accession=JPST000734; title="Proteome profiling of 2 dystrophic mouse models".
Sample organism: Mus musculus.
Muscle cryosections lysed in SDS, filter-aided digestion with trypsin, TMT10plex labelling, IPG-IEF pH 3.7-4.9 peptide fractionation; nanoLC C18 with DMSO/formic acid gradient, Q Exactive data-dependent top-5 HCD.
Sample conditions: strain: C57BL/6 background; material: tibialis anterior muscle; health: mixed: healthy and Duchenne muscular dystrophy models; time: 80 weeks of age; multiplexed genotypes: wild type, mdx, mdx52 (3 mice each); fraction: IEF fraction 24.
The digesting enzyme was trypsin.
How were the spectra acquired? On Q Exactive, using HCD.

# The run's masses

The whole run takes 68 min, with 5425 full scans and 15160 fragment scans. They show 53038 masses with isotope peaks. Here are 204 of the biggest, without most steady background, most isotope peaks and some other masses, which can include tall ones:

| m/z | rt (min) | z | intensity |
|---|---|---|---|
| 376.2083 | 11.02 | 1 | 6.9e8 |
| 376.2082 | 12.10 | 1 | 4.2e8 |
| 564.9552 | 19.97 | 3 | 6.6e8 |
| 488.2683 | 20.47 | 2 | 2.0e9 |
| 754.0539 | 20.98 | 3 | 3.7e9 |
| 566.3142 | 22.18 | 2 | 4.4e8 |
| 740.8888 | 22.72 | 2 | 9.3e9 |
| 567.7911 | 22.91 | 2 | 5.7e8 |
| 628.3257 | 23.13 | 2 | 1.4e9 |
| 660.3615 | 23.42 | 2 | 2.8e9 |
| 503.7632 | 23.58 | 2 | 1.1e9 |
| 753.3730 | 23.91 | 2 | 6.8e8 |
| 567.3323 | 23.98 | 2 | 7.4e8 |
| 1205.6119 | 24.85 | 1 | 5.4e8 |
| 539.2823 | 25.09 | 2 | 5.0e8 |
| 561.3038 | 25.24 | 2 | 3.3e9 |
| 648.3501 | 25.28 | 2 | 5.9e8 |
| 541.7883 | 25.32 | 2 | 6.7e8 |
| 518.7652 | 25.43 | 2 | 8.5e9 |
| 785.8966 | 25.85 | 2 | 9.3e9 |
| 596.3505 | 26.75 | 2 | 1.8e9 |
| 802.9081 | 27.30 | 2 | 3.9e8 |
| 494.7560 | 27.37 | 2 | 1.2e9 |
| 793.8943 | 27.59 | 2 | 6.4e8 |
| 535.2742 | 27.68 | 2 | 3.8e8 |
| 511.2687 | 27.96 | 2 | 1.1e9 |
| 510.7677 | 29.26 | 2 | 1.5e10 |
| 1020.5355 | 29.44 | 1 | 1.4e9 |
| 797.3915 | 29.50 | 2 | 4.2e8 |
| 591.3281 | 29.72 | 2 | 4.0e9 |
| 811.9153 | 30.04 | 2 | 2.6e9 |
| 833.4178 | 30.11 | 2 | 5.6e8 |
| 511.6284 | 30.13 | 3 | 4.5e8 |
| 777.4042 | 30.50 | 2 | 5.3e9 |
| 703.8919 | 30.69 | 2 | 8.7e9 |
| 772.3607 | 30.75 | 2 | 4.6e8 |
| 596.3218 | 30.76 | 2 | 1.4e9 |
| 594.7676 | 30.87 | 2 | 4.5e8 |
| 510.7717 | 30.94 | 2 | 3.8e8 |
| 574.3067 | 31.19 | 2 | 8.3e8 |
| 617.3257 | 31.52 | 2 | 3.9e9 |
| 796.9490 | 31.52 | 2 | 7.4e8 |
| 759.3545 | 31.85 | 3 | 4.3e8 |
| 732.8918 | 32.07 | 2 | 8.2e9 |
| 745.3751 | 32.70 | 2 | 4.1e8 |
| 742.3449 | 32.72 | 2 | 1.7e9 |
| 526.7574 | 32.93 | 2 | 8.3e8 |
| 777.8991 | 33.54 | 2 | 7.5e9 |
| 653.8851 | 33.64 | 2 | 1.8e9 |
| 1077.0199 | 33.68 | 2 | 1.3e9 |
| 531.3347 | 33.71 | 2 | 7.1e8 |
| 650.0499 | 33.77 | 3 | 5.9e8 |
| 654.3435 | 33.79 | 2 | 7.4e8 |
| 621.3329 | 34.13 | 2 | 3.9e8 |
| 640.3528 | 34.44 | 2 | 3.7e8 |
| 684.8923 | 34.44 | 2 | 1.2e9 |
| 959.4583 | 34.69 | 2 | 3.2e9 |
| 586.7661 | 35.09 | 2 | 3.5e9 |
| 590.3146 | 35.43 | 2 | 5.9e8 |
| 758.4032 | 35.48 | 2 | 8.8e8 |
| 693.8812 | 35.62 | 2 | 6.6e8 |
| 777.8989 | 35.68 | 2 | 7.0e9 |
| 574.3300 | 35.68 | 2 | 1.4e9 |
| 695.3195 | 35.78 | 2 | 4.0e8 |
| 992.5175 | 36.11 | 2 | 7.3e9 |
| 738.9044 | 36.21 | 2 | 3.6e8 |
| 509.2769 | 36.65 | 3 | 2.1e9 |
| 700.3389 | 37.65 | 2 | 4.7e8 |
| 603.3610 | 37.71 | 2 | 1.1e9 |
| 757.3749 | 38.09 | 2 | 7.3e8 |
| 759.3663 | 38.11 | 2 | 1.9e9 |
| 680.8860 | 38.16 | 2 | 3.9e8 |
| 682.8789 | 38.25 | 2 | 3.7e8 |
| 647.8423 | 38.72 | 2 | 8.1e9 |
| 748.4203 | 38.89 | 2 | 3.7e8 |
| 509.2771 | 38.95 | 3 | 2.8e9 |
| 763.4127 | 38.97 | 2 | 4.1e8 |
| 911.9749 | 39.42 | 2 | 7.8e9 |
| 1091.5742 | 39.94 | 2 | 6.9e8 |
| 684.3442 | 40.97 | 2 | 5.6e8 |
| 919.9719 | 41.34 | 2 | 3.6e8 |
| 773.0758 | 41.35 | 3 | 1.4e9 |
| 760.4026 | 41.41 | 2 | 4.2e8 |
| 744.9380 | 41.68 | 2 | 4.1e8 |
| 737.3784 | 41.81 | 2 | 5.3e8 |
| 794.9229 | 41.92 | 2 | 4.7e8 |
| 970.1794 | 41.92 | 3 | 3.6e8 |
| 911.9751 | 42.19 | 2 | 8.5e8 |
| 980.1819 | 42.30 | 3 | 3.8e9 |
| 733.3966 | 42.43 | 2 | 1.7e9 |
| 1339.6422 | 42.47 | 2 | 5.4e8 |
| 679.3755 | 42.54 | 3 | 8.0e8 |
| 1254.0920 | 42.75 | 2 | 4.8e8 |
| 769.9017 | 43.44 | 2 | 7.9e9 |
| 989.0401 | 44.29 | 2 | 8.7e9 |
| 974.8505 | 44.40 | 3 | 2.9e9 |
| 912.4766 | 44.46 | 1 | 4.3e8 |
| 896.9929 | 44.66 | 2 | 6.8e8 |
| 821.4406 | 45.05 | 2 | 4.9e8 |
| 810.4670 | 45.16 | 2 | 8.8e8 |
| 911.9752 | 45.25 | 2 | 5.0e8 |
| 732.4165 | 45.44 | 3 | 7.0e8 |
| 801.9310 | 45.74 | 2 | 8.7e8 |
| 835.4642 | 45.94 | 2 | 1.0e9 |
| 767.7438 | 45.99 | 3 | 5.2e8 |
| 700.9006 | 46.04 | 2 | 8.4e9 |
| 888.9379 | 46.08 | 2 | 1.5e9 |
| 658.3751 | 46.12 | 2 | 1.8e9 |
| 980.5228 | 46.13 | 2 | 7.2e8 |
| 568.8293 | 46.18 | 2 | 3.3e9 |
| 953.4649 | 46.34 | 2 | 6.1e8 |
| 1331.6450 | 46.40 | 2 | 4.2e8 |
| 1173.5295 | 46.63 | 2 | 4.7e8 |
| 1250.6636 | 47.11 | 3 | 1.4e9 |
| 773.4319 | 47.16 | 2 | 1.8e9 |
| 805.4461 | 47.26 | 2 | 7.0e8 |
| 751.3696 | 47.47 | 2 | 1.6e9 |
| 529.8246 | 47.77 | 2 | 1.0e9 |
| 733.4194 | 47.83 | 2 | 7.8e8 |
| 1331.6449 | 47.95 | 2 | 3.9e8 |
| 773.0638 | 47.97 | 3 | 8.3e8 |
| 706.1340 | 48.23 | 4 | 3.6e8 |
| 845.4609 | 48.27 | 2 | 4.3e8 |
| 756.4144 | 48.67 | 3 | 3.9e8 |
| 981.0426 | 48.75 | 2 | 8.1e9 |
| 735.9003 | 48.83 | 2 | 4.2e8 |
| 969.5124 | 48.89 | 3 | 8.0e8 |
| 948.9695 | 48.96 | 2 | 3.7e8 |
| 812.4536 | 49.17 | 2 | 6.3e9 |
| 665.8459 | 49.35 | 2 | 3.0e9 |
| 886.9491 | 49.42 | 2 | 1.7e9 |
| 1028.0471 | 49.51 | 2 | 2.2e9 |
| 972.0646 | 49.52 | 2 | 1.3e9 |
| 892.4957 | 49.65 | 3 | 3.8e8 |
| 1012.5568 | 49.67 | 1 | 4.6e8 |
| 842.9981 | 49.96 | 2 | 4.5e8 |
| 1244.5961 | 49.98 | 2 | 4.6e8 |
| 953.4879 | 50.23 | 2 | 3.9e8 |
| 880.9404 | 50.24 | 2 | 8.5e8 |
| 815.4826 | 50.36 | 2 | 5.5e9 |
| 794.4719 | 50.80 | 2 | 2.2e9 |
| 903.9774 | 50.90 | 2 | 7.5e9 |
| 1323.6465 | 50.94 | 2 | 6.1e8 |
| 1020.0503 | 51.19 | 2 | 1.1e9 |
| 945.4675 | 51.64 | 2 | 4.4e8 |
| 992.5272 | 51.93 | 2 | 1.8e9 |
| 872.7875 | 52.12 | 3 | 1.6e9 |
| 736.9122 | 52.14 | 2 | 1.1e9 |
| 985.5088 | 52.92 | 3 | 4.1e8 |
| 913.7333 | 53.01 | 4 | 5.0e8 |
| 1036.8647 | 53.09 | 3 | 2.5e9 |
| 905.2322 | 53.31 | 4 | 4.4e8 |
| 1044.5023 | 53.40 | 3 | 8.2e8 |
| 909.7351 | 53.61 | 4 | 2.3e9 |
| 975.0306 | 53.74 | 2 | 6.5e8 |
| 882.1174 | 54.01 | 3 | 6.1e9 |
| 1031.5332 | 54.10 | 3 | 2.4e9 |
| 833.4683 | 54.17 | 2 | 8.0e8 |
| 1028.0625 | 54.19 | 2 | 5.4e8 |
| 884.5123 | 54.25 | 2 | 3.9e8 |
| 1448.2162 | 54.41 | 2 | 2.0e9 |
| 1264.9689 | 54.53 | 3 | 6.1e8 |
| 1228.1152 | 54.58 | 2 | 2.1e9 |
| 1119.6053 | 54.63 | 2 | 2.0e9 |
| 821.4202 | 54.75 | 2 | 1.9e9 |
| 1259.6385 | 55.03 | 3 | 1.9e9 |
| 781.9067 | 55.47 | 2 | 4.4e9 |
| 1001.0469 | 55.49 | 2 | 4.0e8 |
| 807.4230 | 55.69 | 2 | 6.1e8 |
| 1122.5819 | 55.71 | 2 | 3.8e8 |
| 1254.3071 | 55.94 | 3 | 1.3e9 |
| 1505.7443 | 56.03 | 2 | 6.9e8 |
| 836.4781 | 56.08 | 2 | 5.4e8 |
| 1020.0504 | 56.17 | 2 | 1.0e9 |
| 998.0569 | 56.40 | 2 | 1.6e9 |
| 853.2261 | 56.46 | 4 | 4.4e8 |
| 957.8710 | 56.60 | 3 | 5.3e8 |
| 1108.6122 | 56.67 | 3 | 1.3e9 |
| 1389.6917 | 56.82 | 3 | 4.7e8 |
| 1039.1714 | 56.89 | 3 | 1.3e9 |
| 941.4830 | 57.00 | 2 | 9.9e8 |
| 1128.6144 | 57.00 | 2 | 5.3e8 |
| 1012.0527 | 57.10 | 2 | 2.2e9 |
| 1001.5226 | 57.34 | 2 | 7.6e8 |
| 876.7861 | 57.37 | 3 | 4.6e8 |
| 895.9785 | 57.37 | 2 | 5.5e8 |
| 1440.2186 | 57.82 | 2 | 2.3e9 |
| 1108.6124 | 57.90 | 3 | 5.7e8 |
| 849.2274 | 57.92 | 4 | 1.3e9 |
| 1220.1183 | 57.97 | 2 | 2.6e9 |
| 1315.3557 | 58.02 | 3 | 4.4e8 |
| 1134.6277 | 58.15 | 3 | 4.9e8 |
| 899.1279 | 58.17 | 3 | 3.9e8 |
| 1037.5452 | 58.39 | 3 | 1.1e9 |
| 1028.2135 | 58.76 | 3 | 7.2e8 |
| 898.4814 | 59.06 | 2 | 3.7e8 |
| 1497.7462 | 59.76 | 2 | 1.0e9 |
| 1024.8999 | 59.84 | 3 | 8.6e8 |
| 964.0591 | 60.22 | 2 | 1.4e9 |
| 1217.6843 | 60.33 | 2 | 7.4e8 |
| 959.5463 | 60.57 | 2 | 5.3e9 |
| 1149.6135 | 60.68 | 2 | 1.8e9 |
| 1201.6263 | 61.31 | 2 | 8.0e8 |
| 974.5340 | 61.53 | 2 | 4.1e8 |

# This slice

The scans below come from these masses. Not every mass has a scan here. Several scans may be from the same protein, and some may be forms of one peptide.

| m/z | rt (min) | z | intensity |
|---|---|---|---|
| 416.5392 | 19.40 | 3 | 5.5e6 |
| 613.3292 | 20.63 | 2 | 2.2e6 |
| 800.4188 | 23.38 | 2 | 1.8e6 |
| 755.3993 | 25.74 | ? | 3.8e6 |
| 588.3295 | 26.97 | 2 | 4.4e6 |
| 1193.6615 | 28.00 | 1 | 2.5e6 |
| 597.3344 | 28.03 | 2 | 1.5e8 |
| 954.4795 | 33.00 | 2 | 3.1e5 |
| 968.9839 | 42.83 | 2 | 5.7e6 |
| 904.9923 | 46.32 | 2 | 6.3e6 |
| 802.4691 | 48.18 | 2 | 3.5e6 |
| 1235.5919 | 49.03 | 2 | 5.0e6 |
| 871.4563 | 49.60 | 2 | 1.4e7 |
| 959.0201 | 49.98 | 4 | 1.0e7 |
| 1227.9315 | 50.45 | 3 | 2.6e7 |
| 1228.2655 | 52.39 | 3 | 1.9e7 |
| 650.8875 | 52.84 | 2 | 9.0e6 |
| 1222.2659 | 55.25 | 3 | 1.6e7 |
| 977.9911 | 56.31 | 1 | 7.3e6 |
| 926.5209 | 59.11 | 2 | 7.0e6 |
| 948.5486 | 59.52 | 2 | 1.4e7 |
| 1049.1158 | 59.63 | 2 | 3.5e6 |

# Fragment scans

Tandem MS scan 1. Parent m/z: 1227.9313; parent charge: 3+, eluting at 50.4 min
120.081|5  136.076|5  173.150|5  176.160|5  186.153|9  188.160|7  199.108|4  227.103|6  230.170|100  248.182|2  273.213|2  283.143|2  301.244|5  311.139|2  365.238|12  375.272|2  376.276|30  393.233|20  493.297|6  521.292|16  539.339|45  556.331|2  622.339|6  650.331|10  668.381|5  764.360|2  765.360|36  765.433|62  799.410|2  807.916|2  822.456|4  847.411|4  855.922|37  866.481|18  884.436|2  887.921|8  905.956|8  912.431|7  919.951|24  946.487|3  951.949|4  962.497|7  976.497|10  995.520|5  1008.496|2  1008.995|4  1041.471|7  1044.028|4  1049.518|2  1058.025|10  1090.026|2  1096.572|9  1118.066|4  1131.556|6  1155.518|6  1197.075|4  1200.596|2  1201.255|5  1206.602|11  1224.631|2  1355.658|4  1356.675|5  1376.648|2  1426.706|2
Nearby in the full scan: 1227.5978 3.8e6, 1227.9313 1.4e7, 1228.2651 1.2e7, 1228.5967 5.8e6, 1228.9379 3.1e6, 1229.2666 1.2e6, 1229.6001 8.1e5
Fragment matches: 376.276 y1 +K(tmt) | 539.339 y2 +Y | 668.381 y3 +E | 765.433 y4 +P | 866.481 y5 +T | 995.520 y6 +E | 1096.572 y7 +T | 1224.631 y8 +Q | 393.233 b1 +(tmt)-Y | 521.292 b2 +Q | 650.331 b3 +E | 765.360 b4 +D | 912.431 b5 +F | 1041.471 b6 +E | 1155.518 b7 +N | 887.921 b10++ +M(ox)K(tmt)D | 951.949 b11++ +Q | 1008.496 b12++ +I | 1090.026 b13++ +Y | 365.238 a1 | 493.297 a2 | 622.339 a3 | 884.436 a5 | 199.108 internal TP | 227.103 internal PE | 283.143 internal YF-CO | 311.139 internal YF | 120.081 imm F | 136.076 imm Y | 230.170 tag ion | 1008.995 b12++ iso1
Best candidate: (tmt)-YQEDFENM(ox)K(tmt)DQIYFMQTETPEYK(tmt) at M+1
Probability correct: 0.99
Protein: Nebulin (Neb, A0A571BF58)

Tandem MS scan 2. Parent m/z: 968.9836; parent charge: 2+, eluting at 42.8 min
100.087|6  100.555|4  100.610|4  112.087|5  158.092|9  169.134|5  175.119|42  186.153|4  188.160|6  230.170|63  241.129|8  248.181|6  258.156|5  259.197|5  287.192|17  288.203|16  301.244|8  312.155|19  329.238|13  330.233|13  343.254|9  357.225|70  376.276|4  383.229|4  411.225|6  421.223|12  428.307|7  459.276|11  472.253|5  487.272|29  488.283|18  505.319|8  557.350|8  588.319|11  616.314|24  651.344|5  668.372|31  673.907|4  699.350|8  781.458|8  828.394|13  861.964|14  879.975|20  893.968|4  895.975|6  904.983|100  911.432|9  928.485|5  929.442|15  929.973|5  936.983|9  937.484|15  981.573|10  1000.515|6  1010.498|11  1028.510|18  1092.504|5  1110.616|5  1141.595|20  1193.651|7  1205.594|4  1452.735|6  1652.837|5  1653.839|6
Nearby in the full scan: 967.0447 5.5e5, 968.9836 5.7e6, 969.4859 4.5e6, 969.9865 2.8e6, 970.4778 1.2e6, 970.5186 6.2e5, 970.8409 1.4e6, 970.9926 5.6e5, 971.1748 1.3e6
Fragment matches: 175.119 y1 +R | 421.223 y3 +VM(ox) | 287.192 b1 +(tmt)-G | 487.272 b3 +AE | 616.314 b4 +E | 1092.504 b8 | 1205.594 b9 +I | 158.092 y1-NH3 | 258.156 y2-CH4SO | 357.225 y3-CH4SO | 472.253 y4-CH4SO | 668.372 y6-CH4SO | 781.458 y7-CH4SO | 981.573 y9-CH4SO | 1110.616 y10-CH4SO | 699.350 b5-CH4SO | 828.394 b6-CH4SO | 929.442 b7-CH4SO | 1028.510 b8-CH4SO | 1141.595 b9-CH4SO | 1452.735 b12-CH4SO | 259.197 a1 | 330.233 a2 | 459.276 a3 | 588.319 a4 | 936.983 p-CH4SO++ | 312.155 internal PVD | 411.225 internal PVDV | 112.087 imm R-NH3 | 230.170 tag ion | 937.484 p-CH4SO++ iso1
Best candidate: (tmt)-GAEEM(ox)ETVIPVDVM(ox)R
Probability correct: 0.99
Protein: Parkinson disease protein 7 homolog (Park7, Q99LX0)

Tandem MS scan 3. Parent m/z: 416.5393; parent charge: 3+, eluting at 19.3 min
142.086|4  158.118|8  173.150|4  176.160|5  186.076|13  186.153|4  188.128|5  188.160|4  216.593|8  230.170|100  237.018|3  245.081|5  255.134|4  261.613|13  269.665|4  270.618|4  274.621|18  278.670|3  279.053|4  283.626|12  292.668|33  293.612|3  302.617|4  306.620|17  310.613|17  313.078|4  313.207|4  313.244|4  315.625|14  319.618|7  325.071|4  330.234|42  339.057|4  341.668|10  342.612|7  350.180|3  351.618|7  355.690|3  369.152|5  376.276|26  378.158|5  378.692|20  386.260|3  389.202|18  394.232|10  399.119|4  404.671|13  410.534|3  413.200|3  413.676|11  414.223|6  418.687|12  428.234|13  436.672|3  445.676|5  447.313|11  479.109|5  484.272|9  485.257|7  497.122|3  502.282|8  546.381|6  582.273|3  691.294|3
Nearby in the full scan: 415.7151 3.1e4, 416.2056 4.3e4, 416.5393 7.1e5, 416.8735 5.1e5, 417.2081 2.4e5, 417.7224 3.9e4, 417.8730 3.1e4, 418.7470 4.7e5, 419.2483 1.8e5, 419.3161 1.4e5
Fragment matches: 376.276 y1 +K(tmt) | 447.313 y2 +A | 546.381 y3 +V | 350.180 y4++ +D(ca) | 378.692 y5++ +G | 341.668 y4-NH3++ | 428.234 b2-CH4SO | 485.257 b3-CH4SO | 410.534 p-H2O+++ | 230.170 tag ion
Best candidate: (tmt)-M(ox)DGDVAK(tmt) plus a calcium ion in place of two protons (+37.947 Da), site not determined
Probability correct: 0.40
Runners-up: something else [0.60]
Protein: Nebulin (Neb, A0A571BF58), if the peptide is right

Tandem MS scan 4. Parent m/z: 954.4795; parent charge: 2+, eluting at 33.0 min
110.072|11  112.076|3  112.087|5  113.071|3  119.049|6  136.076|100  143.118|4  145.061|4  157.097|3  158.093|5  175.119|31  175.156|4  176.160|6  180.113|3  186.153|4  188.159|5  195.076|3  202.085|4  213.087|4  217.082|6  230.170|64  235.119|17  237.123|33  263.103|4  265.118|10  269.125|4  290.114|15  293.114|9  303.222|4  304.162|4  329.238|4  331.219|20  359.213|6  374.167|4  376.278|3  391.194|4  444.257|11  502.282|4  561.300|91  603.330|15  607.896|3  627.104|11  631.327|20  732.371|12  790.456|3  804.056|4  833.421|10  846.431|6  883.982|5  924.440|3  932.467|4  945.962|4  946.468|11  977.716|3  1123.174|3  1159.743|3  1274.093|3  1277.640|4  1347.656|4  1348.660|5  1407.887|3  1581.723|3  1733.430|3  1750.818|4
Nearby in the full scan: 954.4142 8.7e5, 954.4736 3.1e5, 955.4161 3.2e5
Fragment matches: 175.119 y1 +R | 304.162 y2 +E | 391.194 y3 +S | 561.300 y5 +GL | 846.431 y8 +GLD | 1277.640 y12 | 331.219 b1 +(tmt)-T | 502.282 b3 +NG | 631.327 b4 +E | 732.371 b5 +T | 833.421 b6 +T | 1347.656 b11 | 158.093 y1-NH3 | 374.167 y3-NH3 | 303.222 a1 | 603.330 a4 | 945.962 p-NH3++ | 112.087 imm R-NH3 | 230.170 tag ion | 1348.660 b11 iso1
Best candidate: (tmt)-TNGETTTQGLDGLSER
Probability correct: 0.99
Protein: Fructose-bisphosphate aldolase A (Aldoa, P05064)

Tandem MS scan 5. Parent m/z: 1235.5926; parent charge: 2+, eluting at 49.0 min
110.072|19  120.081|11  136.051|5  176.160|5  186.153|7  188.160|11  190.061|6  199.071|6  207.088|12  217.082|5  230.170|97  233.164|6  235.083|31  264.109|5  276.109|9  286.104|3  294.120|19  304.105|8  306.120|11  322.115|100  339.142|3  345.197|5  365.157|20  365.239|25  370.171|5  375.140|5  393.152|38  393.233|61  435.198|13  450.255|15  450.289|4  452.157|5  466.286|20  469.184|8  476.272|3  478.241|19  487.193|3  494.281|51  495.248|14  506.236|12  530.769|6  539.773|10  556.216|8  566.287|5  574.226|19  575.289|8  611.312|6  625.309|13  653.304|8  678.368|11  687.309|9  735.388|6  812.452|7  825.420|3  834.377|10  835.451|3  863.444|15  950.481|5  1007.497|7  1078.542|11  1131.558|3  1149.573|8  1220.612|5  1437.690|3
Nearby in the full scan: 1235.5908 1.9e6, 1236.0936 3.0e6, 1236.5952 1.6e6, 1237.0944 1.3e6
Fragment matches: 487.193 y4 | 574.226 y5 +S | 687.309 y6 +I | 834.377 y7 +F | 393.233 b1 +(tmt)-Y | 494.281 b2 +T | 678.368 b4 +PS | 735.388 b5 +G | 863.444 b6 +Q | 950.481 b7 +S | 1007.497 b8 +G | 1078.542 b9 +A | 1149.573 b10 +A | 1220.612 b11 +A | 469.184 y4-H2O | 556.216 y5-H2O | 476.272 b2-H2O | 1131.558 b10-H2O | 365.239 a1 | 466.286 a2 | 835.451 a6 | 304.105 internal SN(-nh3)H-H2O | 306.120 internal N(-nh3)HA | 322.115 internal SN(-nh3)H | 370.171 internal PSGQ | 393.152 internal SN(-nh3)HA | 435.198 internal ISN(-nh3)H | 110.072 imm H | 120.081 imm F | 230.170 tag ion
Best candidate: (tmt)-YTPSGQSGAAASESLFISN(-nh3)HAY
Probability correct: 0.65
Runners-up: something else [0.35]
Protein: Fructose-bisphosphate aldolase A (Aldoa, P05064), if the peptide is right

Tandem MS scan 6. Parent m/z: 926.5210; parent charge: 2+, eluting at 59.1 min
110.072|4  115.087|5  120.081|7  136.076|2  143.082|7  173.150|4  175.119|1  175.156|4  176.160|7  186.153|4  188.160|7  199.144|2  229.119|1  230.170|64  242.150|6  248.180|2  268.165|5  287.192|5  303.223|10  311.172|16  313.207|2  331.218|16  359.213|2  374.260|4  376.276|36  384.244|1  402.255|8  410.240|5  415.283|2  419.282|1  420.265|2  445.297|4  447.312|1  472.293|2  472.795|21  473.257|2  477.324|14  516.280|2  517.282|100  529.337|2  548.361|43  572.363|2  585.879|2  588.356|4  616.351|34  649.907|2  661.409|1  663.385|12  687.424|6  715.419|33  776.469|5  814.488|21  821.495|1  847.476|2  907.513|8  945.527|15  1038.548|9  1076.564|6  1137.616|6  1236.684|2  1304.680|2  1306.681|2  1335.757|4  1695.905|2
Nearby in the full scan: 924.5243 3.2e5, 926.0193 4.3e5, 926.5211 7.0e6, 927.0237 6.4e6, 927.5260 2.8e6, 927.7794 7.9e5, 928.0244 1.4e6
Fragment matches: 376.276 y1 +K(tmt) | 477.324 y2 +T | 548.361 y3 +A | 663.385 y4 +D | 776.469 y5 +L | 907.513 y6 +M | 1038.548 y7 +M | 1137.616 y8 +V | 1236.684 y9 +V | 1335.757 y10 +V | 331.218 b1 +(tmt)-T | 402.255 b2 +A | 517.282 b3 +D | 616.351 b4 +V | 715.419 b5 +V | 814.488 b6 +V | 945.527 b7 +M | 1076.564 b8 +M | 1304.680 b10 +LD | 384.244 b2-H2O | 303.223 a1 | 374.260 a2 | 588.356 a4 | 687.424 a5 | 199.144 internal VV | 229.119 internal LD | 230.170 tag ion
Best candidate: (tmt)-TADVVVMMLDATK(tmt)
Probability correct: 0.99
Protein: Developmentally-regulated GTP-binding protein 2 (Drg2, Q9QXB9)

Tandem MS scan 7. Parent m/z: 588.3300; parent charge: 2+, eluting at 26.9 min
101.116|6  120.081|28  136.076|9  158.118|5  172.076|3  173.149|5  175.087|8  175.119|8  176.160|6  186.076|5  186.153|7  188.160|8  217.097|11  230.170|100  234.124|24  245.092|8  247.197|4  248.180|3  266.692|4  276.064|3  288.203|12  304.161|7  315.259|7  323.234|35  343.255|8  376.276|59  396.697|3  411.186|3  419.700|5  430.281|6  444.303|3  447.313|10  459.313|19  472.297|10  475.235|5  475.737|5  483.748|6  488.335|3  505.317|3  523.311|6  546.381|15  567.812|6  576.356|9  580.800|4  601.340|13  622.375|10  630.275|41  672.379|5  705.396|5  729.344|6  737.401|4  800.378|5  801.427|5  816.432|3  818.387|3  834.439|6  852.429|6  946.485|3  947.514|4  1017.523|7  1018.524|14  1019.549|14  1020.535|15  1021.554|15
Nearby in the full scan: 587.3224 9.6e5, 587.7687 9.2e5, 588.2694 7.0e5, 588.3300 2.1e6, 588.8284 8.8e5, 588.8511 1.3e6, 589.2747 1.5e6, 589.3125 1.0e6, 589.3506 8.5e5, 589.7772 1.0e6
Fragment matches: 376.276 y1 +K(tmt) | 447.313 y2 +A | 546.381 y3 +V | 630.275 b4 | 729.344 b5 +V | 800.378 b6 +A | 430.281 y2-NH3 | 230.170 tag ion
Best candidate: (tmt)-MDGD(-h2o)VAK(tmt)
Probability correct: 0.40
Runners-up: (tmt)-MD(-h2o)GDVAK(tmt) [0.40]; something else [0.20]
Too few site-determining ions to place the modification firmly.
Protein: Nebulin (Neb, A0A571BF58)

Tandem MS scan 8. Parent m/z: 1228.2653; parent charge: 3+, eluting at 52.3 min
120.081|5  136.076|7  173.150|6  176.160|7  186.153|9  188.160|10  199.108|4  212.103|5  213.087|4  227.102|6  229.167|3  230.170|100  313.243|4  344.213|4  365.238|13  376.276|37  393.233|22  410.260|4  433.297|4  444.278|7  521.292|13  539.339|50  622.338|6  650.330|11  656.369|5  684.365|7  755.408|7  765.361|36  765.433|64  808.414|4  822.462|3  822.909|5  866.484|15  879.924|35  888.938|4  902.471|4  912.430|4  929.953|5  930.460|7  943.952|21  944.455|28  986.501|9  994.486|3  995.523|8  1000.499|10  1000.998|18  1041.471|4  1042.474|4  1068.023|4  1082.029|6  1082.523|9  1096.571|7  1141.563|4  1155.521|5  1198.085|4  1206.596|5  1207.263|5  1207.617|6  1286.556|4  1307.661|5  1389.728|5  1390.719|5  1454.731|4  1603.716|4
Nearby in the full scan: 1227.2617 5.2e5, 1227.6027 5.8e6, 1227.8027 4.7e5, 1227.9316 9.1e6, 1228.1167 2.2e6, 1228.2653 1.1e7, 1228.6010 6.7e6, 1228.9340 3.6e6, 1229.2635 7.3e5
Fragment matches: 376.276 y1 +K(tmt) | 539.339 y2 +Y | 765.433 y4 +PE | 866.484 y5 +T | 995.523 y6 +E | 1096.571 y7 +T | 393.233 b1 +(tmt)-Y | 521.292 b2 +Q | 650.330 b3 +E | 765.361 b4 +D | 912.430 b5 +F | 1041.471 b6 +E | 1155.521 b7 +N | 1286.556 b8 +M | 879.924 b10++ +K(tmt)D | 943.952 b11++ +Q | 1000.499 b12++ +I | 1082.029 b13++ +Y | 1307.661 y9-CH4SO | 1454.731 y10-CH4SO | 888.938 y12-H2O++ | 365.238 a1 | 622.338 a3 | 199.108 internal TP | 227.102 internal PE | 120.081 imm F | 136.076 imm Y | 230.170 tag ion | 944.455 b11++ iso1 | 1000.998 b12++ iso1 | 1042.474 b6 iso1 | 1082.523 b13++ iso1
Best candidate: (tmt)-YQEDFENMK(tmt)DQIYFM(ox)QTETPEYK(tmt) at M+2
Probability correct: 0.98
Protein: Nebulin (Neb, A0A571BF58)

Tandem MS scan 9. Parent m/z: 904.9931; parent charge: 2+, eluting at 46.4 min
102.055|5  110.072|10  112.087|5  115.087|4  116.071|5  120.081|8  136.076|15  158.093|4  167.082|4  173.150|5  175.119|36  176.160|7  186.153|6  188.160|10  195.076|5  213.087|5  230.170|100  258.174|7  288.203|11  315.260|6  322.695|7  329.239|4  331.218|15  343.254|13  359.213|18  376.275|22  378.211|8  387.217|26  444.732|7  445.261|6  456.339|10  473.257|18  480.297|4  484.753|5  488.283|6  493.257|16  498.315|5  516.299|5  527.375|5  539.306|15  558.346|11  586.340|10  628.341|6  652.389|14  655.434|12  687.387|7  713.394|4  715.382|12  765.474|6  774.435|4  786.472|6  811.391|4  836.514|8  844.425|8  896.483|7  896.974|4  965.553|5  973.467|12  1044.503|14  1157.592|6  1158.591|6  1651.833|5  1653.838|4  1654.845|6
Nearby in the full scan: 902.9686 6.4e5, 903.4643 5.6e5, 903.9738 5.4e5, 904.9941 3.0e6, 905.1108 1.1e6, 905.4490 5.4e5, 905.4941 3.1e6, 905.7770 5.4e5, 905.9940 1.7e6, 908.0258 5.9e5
Fragment matches: 376.275 y1 +K(tmt) | 539.306 y2 +M(diox) | 652.389 y3 +I | 765.474 y4 +I | 836.514 y5 +A | 965.553 y6 +E | 359.213 b1 +(tmt)-E | 473.257 b2 +N | 586.340 b3 +L | 715.382 b4 +E | 844.425 b5 +E | 973.467 b6 +E | 1044.503 b7 +A | 1157.592 b8 +I | 331.218 a1 | 445.261 a2 | 558.346 a3 | 687.387 a4 | 896.483 p-NH3++ | 102.055 imm E | 230.170 tag ion | 1158.591 b8 iso1
Best candidate: (tmt)-ENLEEEAIIM(diox)K(tmt)
Probability correct: 0.90
Protein: NADH dehydrogenase [ubiquinone] 1 alpha subcomplex subunit 13 (Ndufa13, Q9ERS2)

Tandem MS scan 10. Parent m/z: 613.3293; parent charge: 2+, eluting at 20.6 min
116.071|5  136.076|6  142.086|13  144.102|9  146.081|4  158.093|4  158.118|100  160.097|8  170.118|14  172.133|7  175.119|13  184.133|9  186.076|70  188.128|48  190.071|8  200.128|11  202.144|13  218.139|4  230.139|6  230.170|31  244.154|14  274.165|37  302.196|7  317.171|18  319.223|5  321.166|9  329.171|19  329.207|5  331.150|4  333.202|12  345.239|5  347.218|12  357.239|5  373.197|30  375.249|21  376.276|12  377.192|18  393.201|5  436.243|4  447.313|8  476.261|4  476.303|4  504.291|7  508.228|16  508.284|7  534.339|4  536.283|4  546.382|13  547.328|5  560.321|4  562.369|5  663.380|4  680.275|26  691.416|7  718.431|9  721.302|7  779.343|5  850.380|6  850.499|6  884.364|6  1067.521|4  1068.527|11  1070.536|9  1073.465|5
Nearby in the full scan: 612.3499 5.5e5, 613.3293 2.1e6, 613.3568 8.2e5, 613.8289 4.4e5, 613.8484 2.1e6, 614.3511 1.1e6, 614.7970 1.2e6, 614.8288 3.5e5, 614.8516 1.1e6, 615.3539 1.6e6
Fragment matches: 376.276 y1 +K(tmt) | 447.313 y2 +A | 546.382 y3 +V | 718.431 y5 +GD | 393.201 b1 +(tmt)-M(diox) | 508.228 b2 +D | 680.275 b4 +GD | 779.343 b5 +V | 850.380 b6 +A | 230.170 tag ion
Best candidate: (tmt)-M(diox)DGDVAK(tmt)
Probability correct: 0.40
Runners-up: something else [0.60]
Protein: Nebulin (Neb, A0A571BF58), if the peptide is right

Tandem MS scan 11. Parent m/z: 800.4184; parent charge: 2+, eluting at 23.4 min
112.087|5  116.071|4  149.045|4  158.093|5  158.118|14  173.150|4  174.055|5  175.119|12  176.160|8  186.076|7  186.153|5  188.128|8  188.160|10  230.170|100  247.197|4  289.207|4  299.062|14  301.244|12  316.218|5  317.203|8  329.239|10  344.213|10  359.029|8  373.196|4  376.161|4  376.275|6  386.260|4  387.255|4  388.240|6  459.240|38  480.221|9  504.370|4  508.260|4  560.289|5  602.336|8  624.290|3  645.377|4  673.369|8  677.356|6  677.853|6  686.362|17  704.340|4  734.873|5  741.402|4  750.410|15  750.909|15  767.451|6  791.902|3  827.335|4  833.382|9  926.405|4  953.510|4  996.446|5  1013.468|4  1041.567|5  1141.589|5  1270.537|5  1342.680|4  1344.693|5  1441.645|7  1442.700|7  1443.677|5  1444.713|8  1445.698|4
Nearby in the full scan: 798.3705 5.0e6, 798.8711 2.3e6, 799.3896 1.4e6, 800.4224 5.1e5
Fragment matches: 376.275 y1 +K(tmt) | 767.451 y3 +YK(succ) | 953.510 y5 +GE | 1141.589 y7 +TS | 344.213 b1 +(tmt)-N | 459.240 b2 +D | 560.289 b3 +T | 704.340 b5 +SG | 833.382 b6 +E | 996.446 b7 +Y | 316.218 a1 | 791.902 p-NH3++ | 230.170 tag ion
Best candidate: (tmt)-NDTSGEYK(succ)K(tmt)
Probability correct: 0.85
Runners-up: something else [0.15]
Protein: Annexin A6 (Anxa6, P14824)

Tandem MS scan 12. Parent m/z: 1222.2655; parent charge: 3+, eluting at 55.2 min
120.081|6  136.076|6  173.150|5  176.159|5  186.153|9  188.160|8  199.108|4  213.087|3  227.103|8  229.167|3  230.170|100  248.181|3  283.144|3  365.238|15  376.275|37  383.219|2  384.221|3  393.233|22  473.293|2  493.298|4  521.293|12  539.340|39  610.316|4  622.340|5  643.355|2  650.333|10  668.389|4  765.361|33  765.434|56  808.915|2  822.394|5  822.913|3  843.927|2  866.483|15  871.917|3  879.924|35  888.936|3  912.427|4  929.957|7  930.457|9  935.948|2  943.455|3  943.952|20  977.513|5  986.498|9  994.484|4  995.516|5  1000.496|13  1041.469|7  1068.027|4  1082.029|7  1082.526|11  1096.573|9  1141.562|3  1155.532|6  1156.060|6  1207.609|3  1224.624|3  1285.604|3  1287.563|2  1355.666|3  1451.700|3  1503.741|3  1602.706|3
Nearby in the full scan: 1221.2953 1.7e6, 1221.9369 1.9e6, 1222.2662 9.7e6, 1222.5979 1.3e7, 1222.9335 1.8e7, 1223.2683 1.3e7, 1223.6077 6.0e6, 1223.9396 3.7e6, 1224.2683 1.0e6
Fragment matches: 376.275 y1 +K(tmt) | 539.340 y2 +Y | 668.389 y3 +E | 765.434 y4 +P | 383.219 y4++ | 866.483 y5 +T | 995.516 y6 +E | 1096.573 y7 +T | 1224.624 y8 +Q | 1355.666 y9 +M | 393.233 b1 +(tmt)-Y | 521.293 b2 +Q | 650.333 b3 +E | 765.361 b4 +D | 912.427 b5 +F | 1041.469 b6 +E | 879.924 b10++ | 943.952 b11++ +Q | 1000.496 b12++ +I | 1082.029 b13++ +Y | 977.513 y6-H2O | 1207.609 y8-NH3 | 365.238 a1 | 493.298 a2 | 622.340 a3 | 199.108 internal TP | 227.103 internal PE | 473.293 internal K(tmt)D | 120.081 imm F | 136.076 imm Y | 230.170 tag ion | 1082.526 b13++ iso1
Best candidate: (tmt)-YQEDFENMK(tmt)DQIYFMQTETPEYK(tmt)
Probability correct: 0.99
Protein: Nebulin (Neb, A0A571BF58)

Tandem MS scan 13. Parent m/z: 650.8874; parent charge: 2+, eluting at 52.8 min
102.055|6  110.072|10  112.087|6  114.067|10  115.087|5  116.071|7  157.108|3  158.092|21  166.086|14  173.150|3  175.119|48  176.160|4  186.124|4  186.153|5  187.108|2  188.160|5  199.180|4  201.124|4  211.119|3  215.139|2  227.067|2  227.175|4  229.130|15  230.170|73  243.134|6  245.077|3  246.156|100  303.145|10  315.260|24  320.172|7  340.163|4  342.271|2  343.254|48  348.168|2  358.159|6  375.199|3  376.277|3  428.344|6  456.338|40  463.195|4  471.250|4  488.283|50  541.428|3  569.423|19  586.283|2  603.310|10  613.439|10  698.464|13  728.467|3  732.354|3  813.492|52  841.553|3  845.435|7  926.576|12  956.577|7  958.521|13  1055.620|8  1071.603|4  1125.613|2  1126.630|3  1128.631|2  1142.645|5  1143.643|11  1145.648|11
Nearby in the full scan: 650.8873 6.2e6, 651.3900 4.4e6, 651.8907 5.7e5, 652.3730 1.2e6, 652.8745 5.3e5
Fragment matches: 175.119 y1 +R | 246.156 y2 +A | 375.199 y3 +E | 488.283 y4 +L | 603.310 y5 +D | 732.354 y6 +E | 845.435 y7 +I | 958.521 y8 +L | 343.254 b1 +(tmt)-L | 456.338 b2 +L | 569.423 b3 +I | 698.464 b4 +E | 813.492 b5 +D | 926.576 b6 +L | 1055.620 b7 +E | 157.108 y1-H2O | 158.092 y1-NH3 | 229.130 y2-NH3 | 586.283 y5-NH3 | 315.260 a1 | 428.344 a2 | 541.428 a3 | 199.180 internal LI-CO | 215.139 internal IE-CO | 227.067 internal ED-H2O | 227.175 internal LI | 243.134 internal IE | 245.077 internal ED | 358.159 internal IED | 102.055 imm E | 112.087 imm R-NH3 | 230.170 tag ion
Best candidate: (tmt)-LLIEDLEAR
Probability correct: 0.99
Protein: NADH dehydrogenase [ubiquinone] 1 alpha subcomplex subunit 13 (Ndufa13, Q9ERS2)

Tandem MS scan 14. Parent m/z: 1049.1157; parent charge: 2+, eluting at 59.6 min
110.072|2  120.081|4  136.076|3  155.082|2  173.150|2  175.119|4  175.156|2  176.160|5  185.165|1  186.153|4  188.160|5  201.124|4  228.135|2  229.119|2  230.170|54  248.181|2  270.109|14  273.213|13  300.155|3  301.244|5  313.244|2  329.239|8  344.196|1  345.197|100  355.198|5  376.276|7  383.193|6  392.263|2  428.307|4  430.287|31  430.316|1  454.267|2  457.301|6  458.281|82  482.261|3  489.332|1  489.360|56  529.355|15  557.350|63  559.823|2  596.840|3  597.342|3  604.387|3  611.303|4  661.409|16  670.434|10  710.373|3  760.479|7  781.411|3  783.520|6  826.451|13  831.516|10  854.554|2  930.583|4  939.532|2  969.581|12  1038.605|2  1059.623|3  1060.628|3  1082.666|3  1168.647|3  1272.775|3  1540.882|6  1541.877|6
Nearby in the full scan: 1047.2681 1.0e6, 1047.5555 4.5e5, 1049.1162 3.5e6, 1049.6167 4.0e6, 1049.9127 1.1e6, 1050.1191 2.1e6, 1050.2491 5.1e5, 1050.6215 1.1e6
Fragment matches: 930.583 y7 | 1059.623 y8 +E | 1540.882 y13 | 345.197 b1 +(tmt)-D | 458.281 b2 +I | 557.350 b3 +V | 826.451 b6 +PGD | 939.532 b7 +I | 1038.605 b8 +V | 430.287 a2 | 529.355 a3 | 155.082 internal PG | 201.124 internal DI-CO | 228.135 internal AVG | 229.119 internal DI | 270.109 internal PGD | 383.193 internal PGDI | 482.261 internal PGDIV | 611.303 internal PGDIVE | 230.170 tag ion | 1060.628 y8 iso1 | 1541.877 y13 iso1
Best candidate: (tmt)-DIVPGDIVEIAVGDK(tmt)V
Probability correct: 0.70
Runners-up: something else [0.30]
Protein: Sarcoplasmic/endoplasmic reticulum calcium ATPase 2 (Atp2a2, O55143), if the peptide is right

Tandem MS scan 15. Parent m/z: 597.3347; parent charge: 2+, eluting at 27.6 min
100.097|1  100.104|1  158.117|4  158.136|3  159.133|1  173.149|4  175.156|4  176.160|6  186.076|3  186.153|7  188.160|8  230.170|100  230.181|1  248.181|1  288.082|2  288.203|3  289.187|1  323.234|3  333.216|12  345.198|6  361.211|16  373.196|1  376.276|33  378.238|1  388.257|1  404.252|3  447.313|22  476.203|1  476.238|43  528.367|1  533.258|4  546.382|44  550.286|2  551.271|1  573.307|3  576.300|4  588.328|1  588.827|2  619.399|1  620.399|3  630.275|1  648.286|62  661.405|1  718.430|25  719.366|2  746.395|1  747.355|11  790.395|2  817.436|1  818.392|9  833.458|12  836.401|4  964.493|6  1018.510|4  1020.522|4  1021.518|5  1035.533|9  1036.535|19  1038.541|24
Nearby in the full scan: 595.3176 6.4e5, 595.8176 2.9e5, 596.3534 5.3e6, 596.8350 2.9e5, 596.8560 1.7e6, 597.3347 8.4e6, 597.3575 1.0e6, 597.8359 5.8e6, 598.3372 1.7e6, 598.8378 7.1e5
Fragment matches: 376.276 y1 +K(tmt) | 447.313 y2 +A | 546.382 y3 +V | 661.405 y4 +D | 718.430 y5 +G | 833.458 y6 +D | 361.211 b1 +(tmt)-M | 476.238 b2 +D | 533.258 b3 +G | 648.286 b4 +D | 747.355 b5 +V | 818.392 b6 +A | 528.367 y3-H2O | 630.275 b4-H2O | 333.216 a1 | 790.395 a6 | 588.328 p-H2O++ | 288.082 internal DGD | 230.170 tag ion | 588.827 p-H2O++ iso1
Best candidate: (tmt)-MDGDVAK(tmt)
Probability correct: 0.99
Protein: Nebulin (Neb, A0A571BF58)

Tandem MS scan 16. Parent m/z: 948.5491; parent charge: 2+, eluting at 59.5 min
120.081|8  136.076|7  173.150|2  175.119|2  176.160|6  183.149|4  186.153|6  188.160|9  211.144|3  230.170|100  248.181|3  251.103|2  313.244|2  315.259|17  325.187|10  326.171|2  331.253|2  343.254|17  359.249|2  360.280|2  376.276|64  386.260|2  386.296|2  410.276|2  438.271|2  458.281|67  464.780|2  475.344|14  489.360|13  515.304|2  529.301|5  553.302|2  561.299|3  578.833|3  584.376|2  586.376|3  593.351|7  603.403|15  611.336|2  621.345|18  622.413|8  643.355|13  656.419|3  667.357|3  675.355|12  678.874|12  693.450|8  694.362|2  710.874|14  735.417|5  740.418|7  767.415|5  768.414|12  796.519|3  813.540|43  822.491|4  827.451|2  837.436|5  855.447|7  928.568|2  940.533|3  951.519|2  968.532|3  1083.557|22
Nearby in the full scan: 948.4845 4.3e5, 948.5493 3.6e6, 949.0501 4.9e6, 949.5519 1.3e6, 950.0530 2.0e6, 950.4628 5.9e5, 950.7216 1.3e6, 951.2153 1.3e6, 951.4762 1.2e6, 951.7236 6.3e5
Fragment matches: 376.276 y1 +K(tmt) | 489.360 y2 +I | 603.403 y3 +N | 813.540 y5 +PL | 928.568 y6 +D | 343.254 b1 +(tmt)-I | 458.281 b2 +D | 621.345 b3 +Y | 768.414 b4 +F | 855.447 b5 +S | 968.532 b6 +L | 1083.557 b7 +D | 359.249 y1-NH3 | 586.376 y3-NH3 | 796.519 y5-NH3 | 837.436 b5-H2O | 315.259 a1 | 593.351 a3 | 740.418 a4 | 827.451 a5 | 940.533 a6 | 183.149 internal PL-CO | 211.144 internal PL | 325.187 internal PLN | 326.171 internal LDP | 438.271 internal PLNI | 120.081 imm F | 136.076 imm Y | 230.170 tag ion
Best candidate: (tmt)-IDYFSLDPLNIK(tmt)
Probability correct: 0.99
Protein: EH domain-binding protein 1-like protein 1 (Ehbp1l1, Q99MS7)

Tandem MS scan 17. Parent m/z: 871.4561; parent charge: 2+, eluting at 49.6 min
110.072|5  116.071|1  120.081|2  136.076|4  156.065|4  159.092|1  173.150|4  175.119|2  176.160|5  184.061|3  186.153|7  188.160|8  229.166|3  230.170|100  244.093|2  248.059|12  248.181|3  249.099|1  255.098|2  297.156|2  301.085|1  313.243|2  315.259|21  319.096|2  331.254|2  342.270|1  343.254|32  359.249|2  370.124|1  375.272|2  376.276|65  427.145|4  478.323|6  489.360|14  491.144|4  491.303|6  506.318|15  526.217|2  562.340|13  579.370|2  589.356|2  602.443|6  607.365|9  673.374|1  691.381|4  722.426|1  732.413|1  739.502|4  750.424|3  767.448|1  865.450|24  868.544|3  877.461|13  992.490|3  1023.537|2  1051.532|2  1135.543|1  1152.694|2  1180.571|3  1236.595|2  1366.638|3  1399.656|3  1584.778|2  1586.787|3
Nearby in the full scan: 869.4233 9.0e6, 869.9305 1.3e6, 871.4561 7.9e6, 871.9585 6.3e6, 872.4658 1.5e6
Fragment matches: 376.276 y1 +K(tmt) | 491.303 y2 +D | 562.340 y3 +A | 691.381 y4 +E | 877.461 y5 +W | 992.490 y6 +D | 1135.543 y7 +E(me) | 1236.595 y8 +T | 1399.656 y9 +Y | 343.254 b1 +(tmt)-L | 506.318 b2 +Y | 607.365 b3 +T | 750.424 b4 +E(me) | 865.450 b5 +D | 1051.532 b6 +W | 1180.571 b7 +E | 1366.638 b9 +AD | 359.249 y1-NH3 | 673.374 y4-H2O | 589.356 b3-H2O | 732.413 b4-H2O | 315.259 a1 | 478.323 a2 | 579.370 a3 | 722.426 a4 | 1023.537 a6 | 136.076 imm Y | 159.092 imm W | 230.170 tag ion
Best candidate: (tmt)-LYTE(me)DWEADK(tmt)
Probability correct: 0.90
Protein: Nebulin (Neb, A0A571BF58)

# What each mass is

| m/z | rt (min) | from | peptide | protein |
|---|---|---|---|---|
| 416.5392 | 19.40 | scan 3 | (tmt)-M(ox)DGDVAK(tmt) with a calcium ion in place of two protons (+37.947 Da); the site is not settled (only a guess) | Neb, if the peptide is right |
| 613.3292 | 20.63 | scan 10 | (tmt)-M(diox)DGDVAK(tmt) (only a guess) | Neb, if the peptide is right |
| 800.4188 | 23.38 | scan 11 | (tmt)-NDTSGEYK(succ)K(tmt) | Anxa6 |
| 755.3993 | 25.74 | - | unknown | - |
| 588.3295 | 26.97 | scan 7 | (tmt)-MDGD(-h2o)VAK(tmt) (site uncertain) | Neb |
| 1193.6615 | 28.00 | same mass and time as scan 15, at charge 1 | (tmt)-MDGDVAK(tmt) | Neb |
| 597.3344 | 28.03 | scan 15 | (tmt)-MDGDVAK(tmt) | Neb |
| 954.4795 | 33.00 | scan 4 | (tmt)-TNGETTTQGLDGLSER | Aldoa |
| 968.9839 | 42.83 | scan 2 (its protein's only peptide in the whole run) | (tmt)-GAEEM(ox)ETVIPVDVM(ox)R | Park7 (rests on one peptide) |
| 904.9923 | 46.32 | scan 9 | (tmt)-ENLEEEAIIM(diox)K(tmt) | Ndufa13 |
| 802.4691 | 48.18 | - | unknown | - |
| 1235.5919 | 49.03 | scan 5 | (tmt)-YTPSGQSGAAASESLFISN(-nh3)HAY (uncertain) | Aldoa, if the peptide is right |
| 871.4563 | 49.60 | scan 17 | (tmt)-LYTE(me)DWEADK(tmt) | Neb |
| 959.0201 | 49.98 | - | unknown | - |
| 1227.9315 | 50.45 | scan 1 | (tmt)-YQEDFENM(ox)K(tmt)DQIYFMQTETPEYK(tmt) at M+1 | Neb |
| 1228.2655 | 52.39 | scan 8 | (tmt)-YQEDFENMK(tmt)DQIYFM(ox)QTETPEYK(tmt) at M+2 | Neb |
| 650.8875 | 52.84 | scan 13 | (tmt)-LLIEDLEAR | Ndufa13 |
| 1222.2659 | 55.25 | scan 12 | (tmt)-YQEDFENMK(tmt)DQIYFMQTETPEYK(tmt) | Neb |
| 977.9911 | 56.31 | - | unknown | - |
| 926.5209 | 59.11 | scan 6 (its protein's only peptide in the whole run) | (tmt)-TADVVVMMLDATK(tmt) | Drg2 (rests on one peptide) |
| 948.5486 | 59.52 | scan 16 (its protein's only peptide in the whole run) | (tmt)-IDYFSLDPLNIK(tmt) | Ehbp1l1 (rests on one peptide) |
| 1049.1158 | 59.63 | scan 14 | (tmt)-DIVPGDIVEIAVGDK(tmt)V (uncertain) | Atp2a2, if the peptide is right |

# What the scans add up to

- Scans 1, 7, 8, 12, 15 and 17: 3 peptides of Nebulin (Neb, A0A571BF58). These scans cover residues 134-140, 201-210 and 307-329 of its 7523 residues. Scans 3 and 10 may belong here too.
- Scans 9 and 13: 2 peptides of NADH dehydrogenase [ubiquinone] 1 alpha subcomplex subunit 13 (Ndufa13, Q9ERS2). These scans cover residues 60-68 and 89-99 of its 144 residues.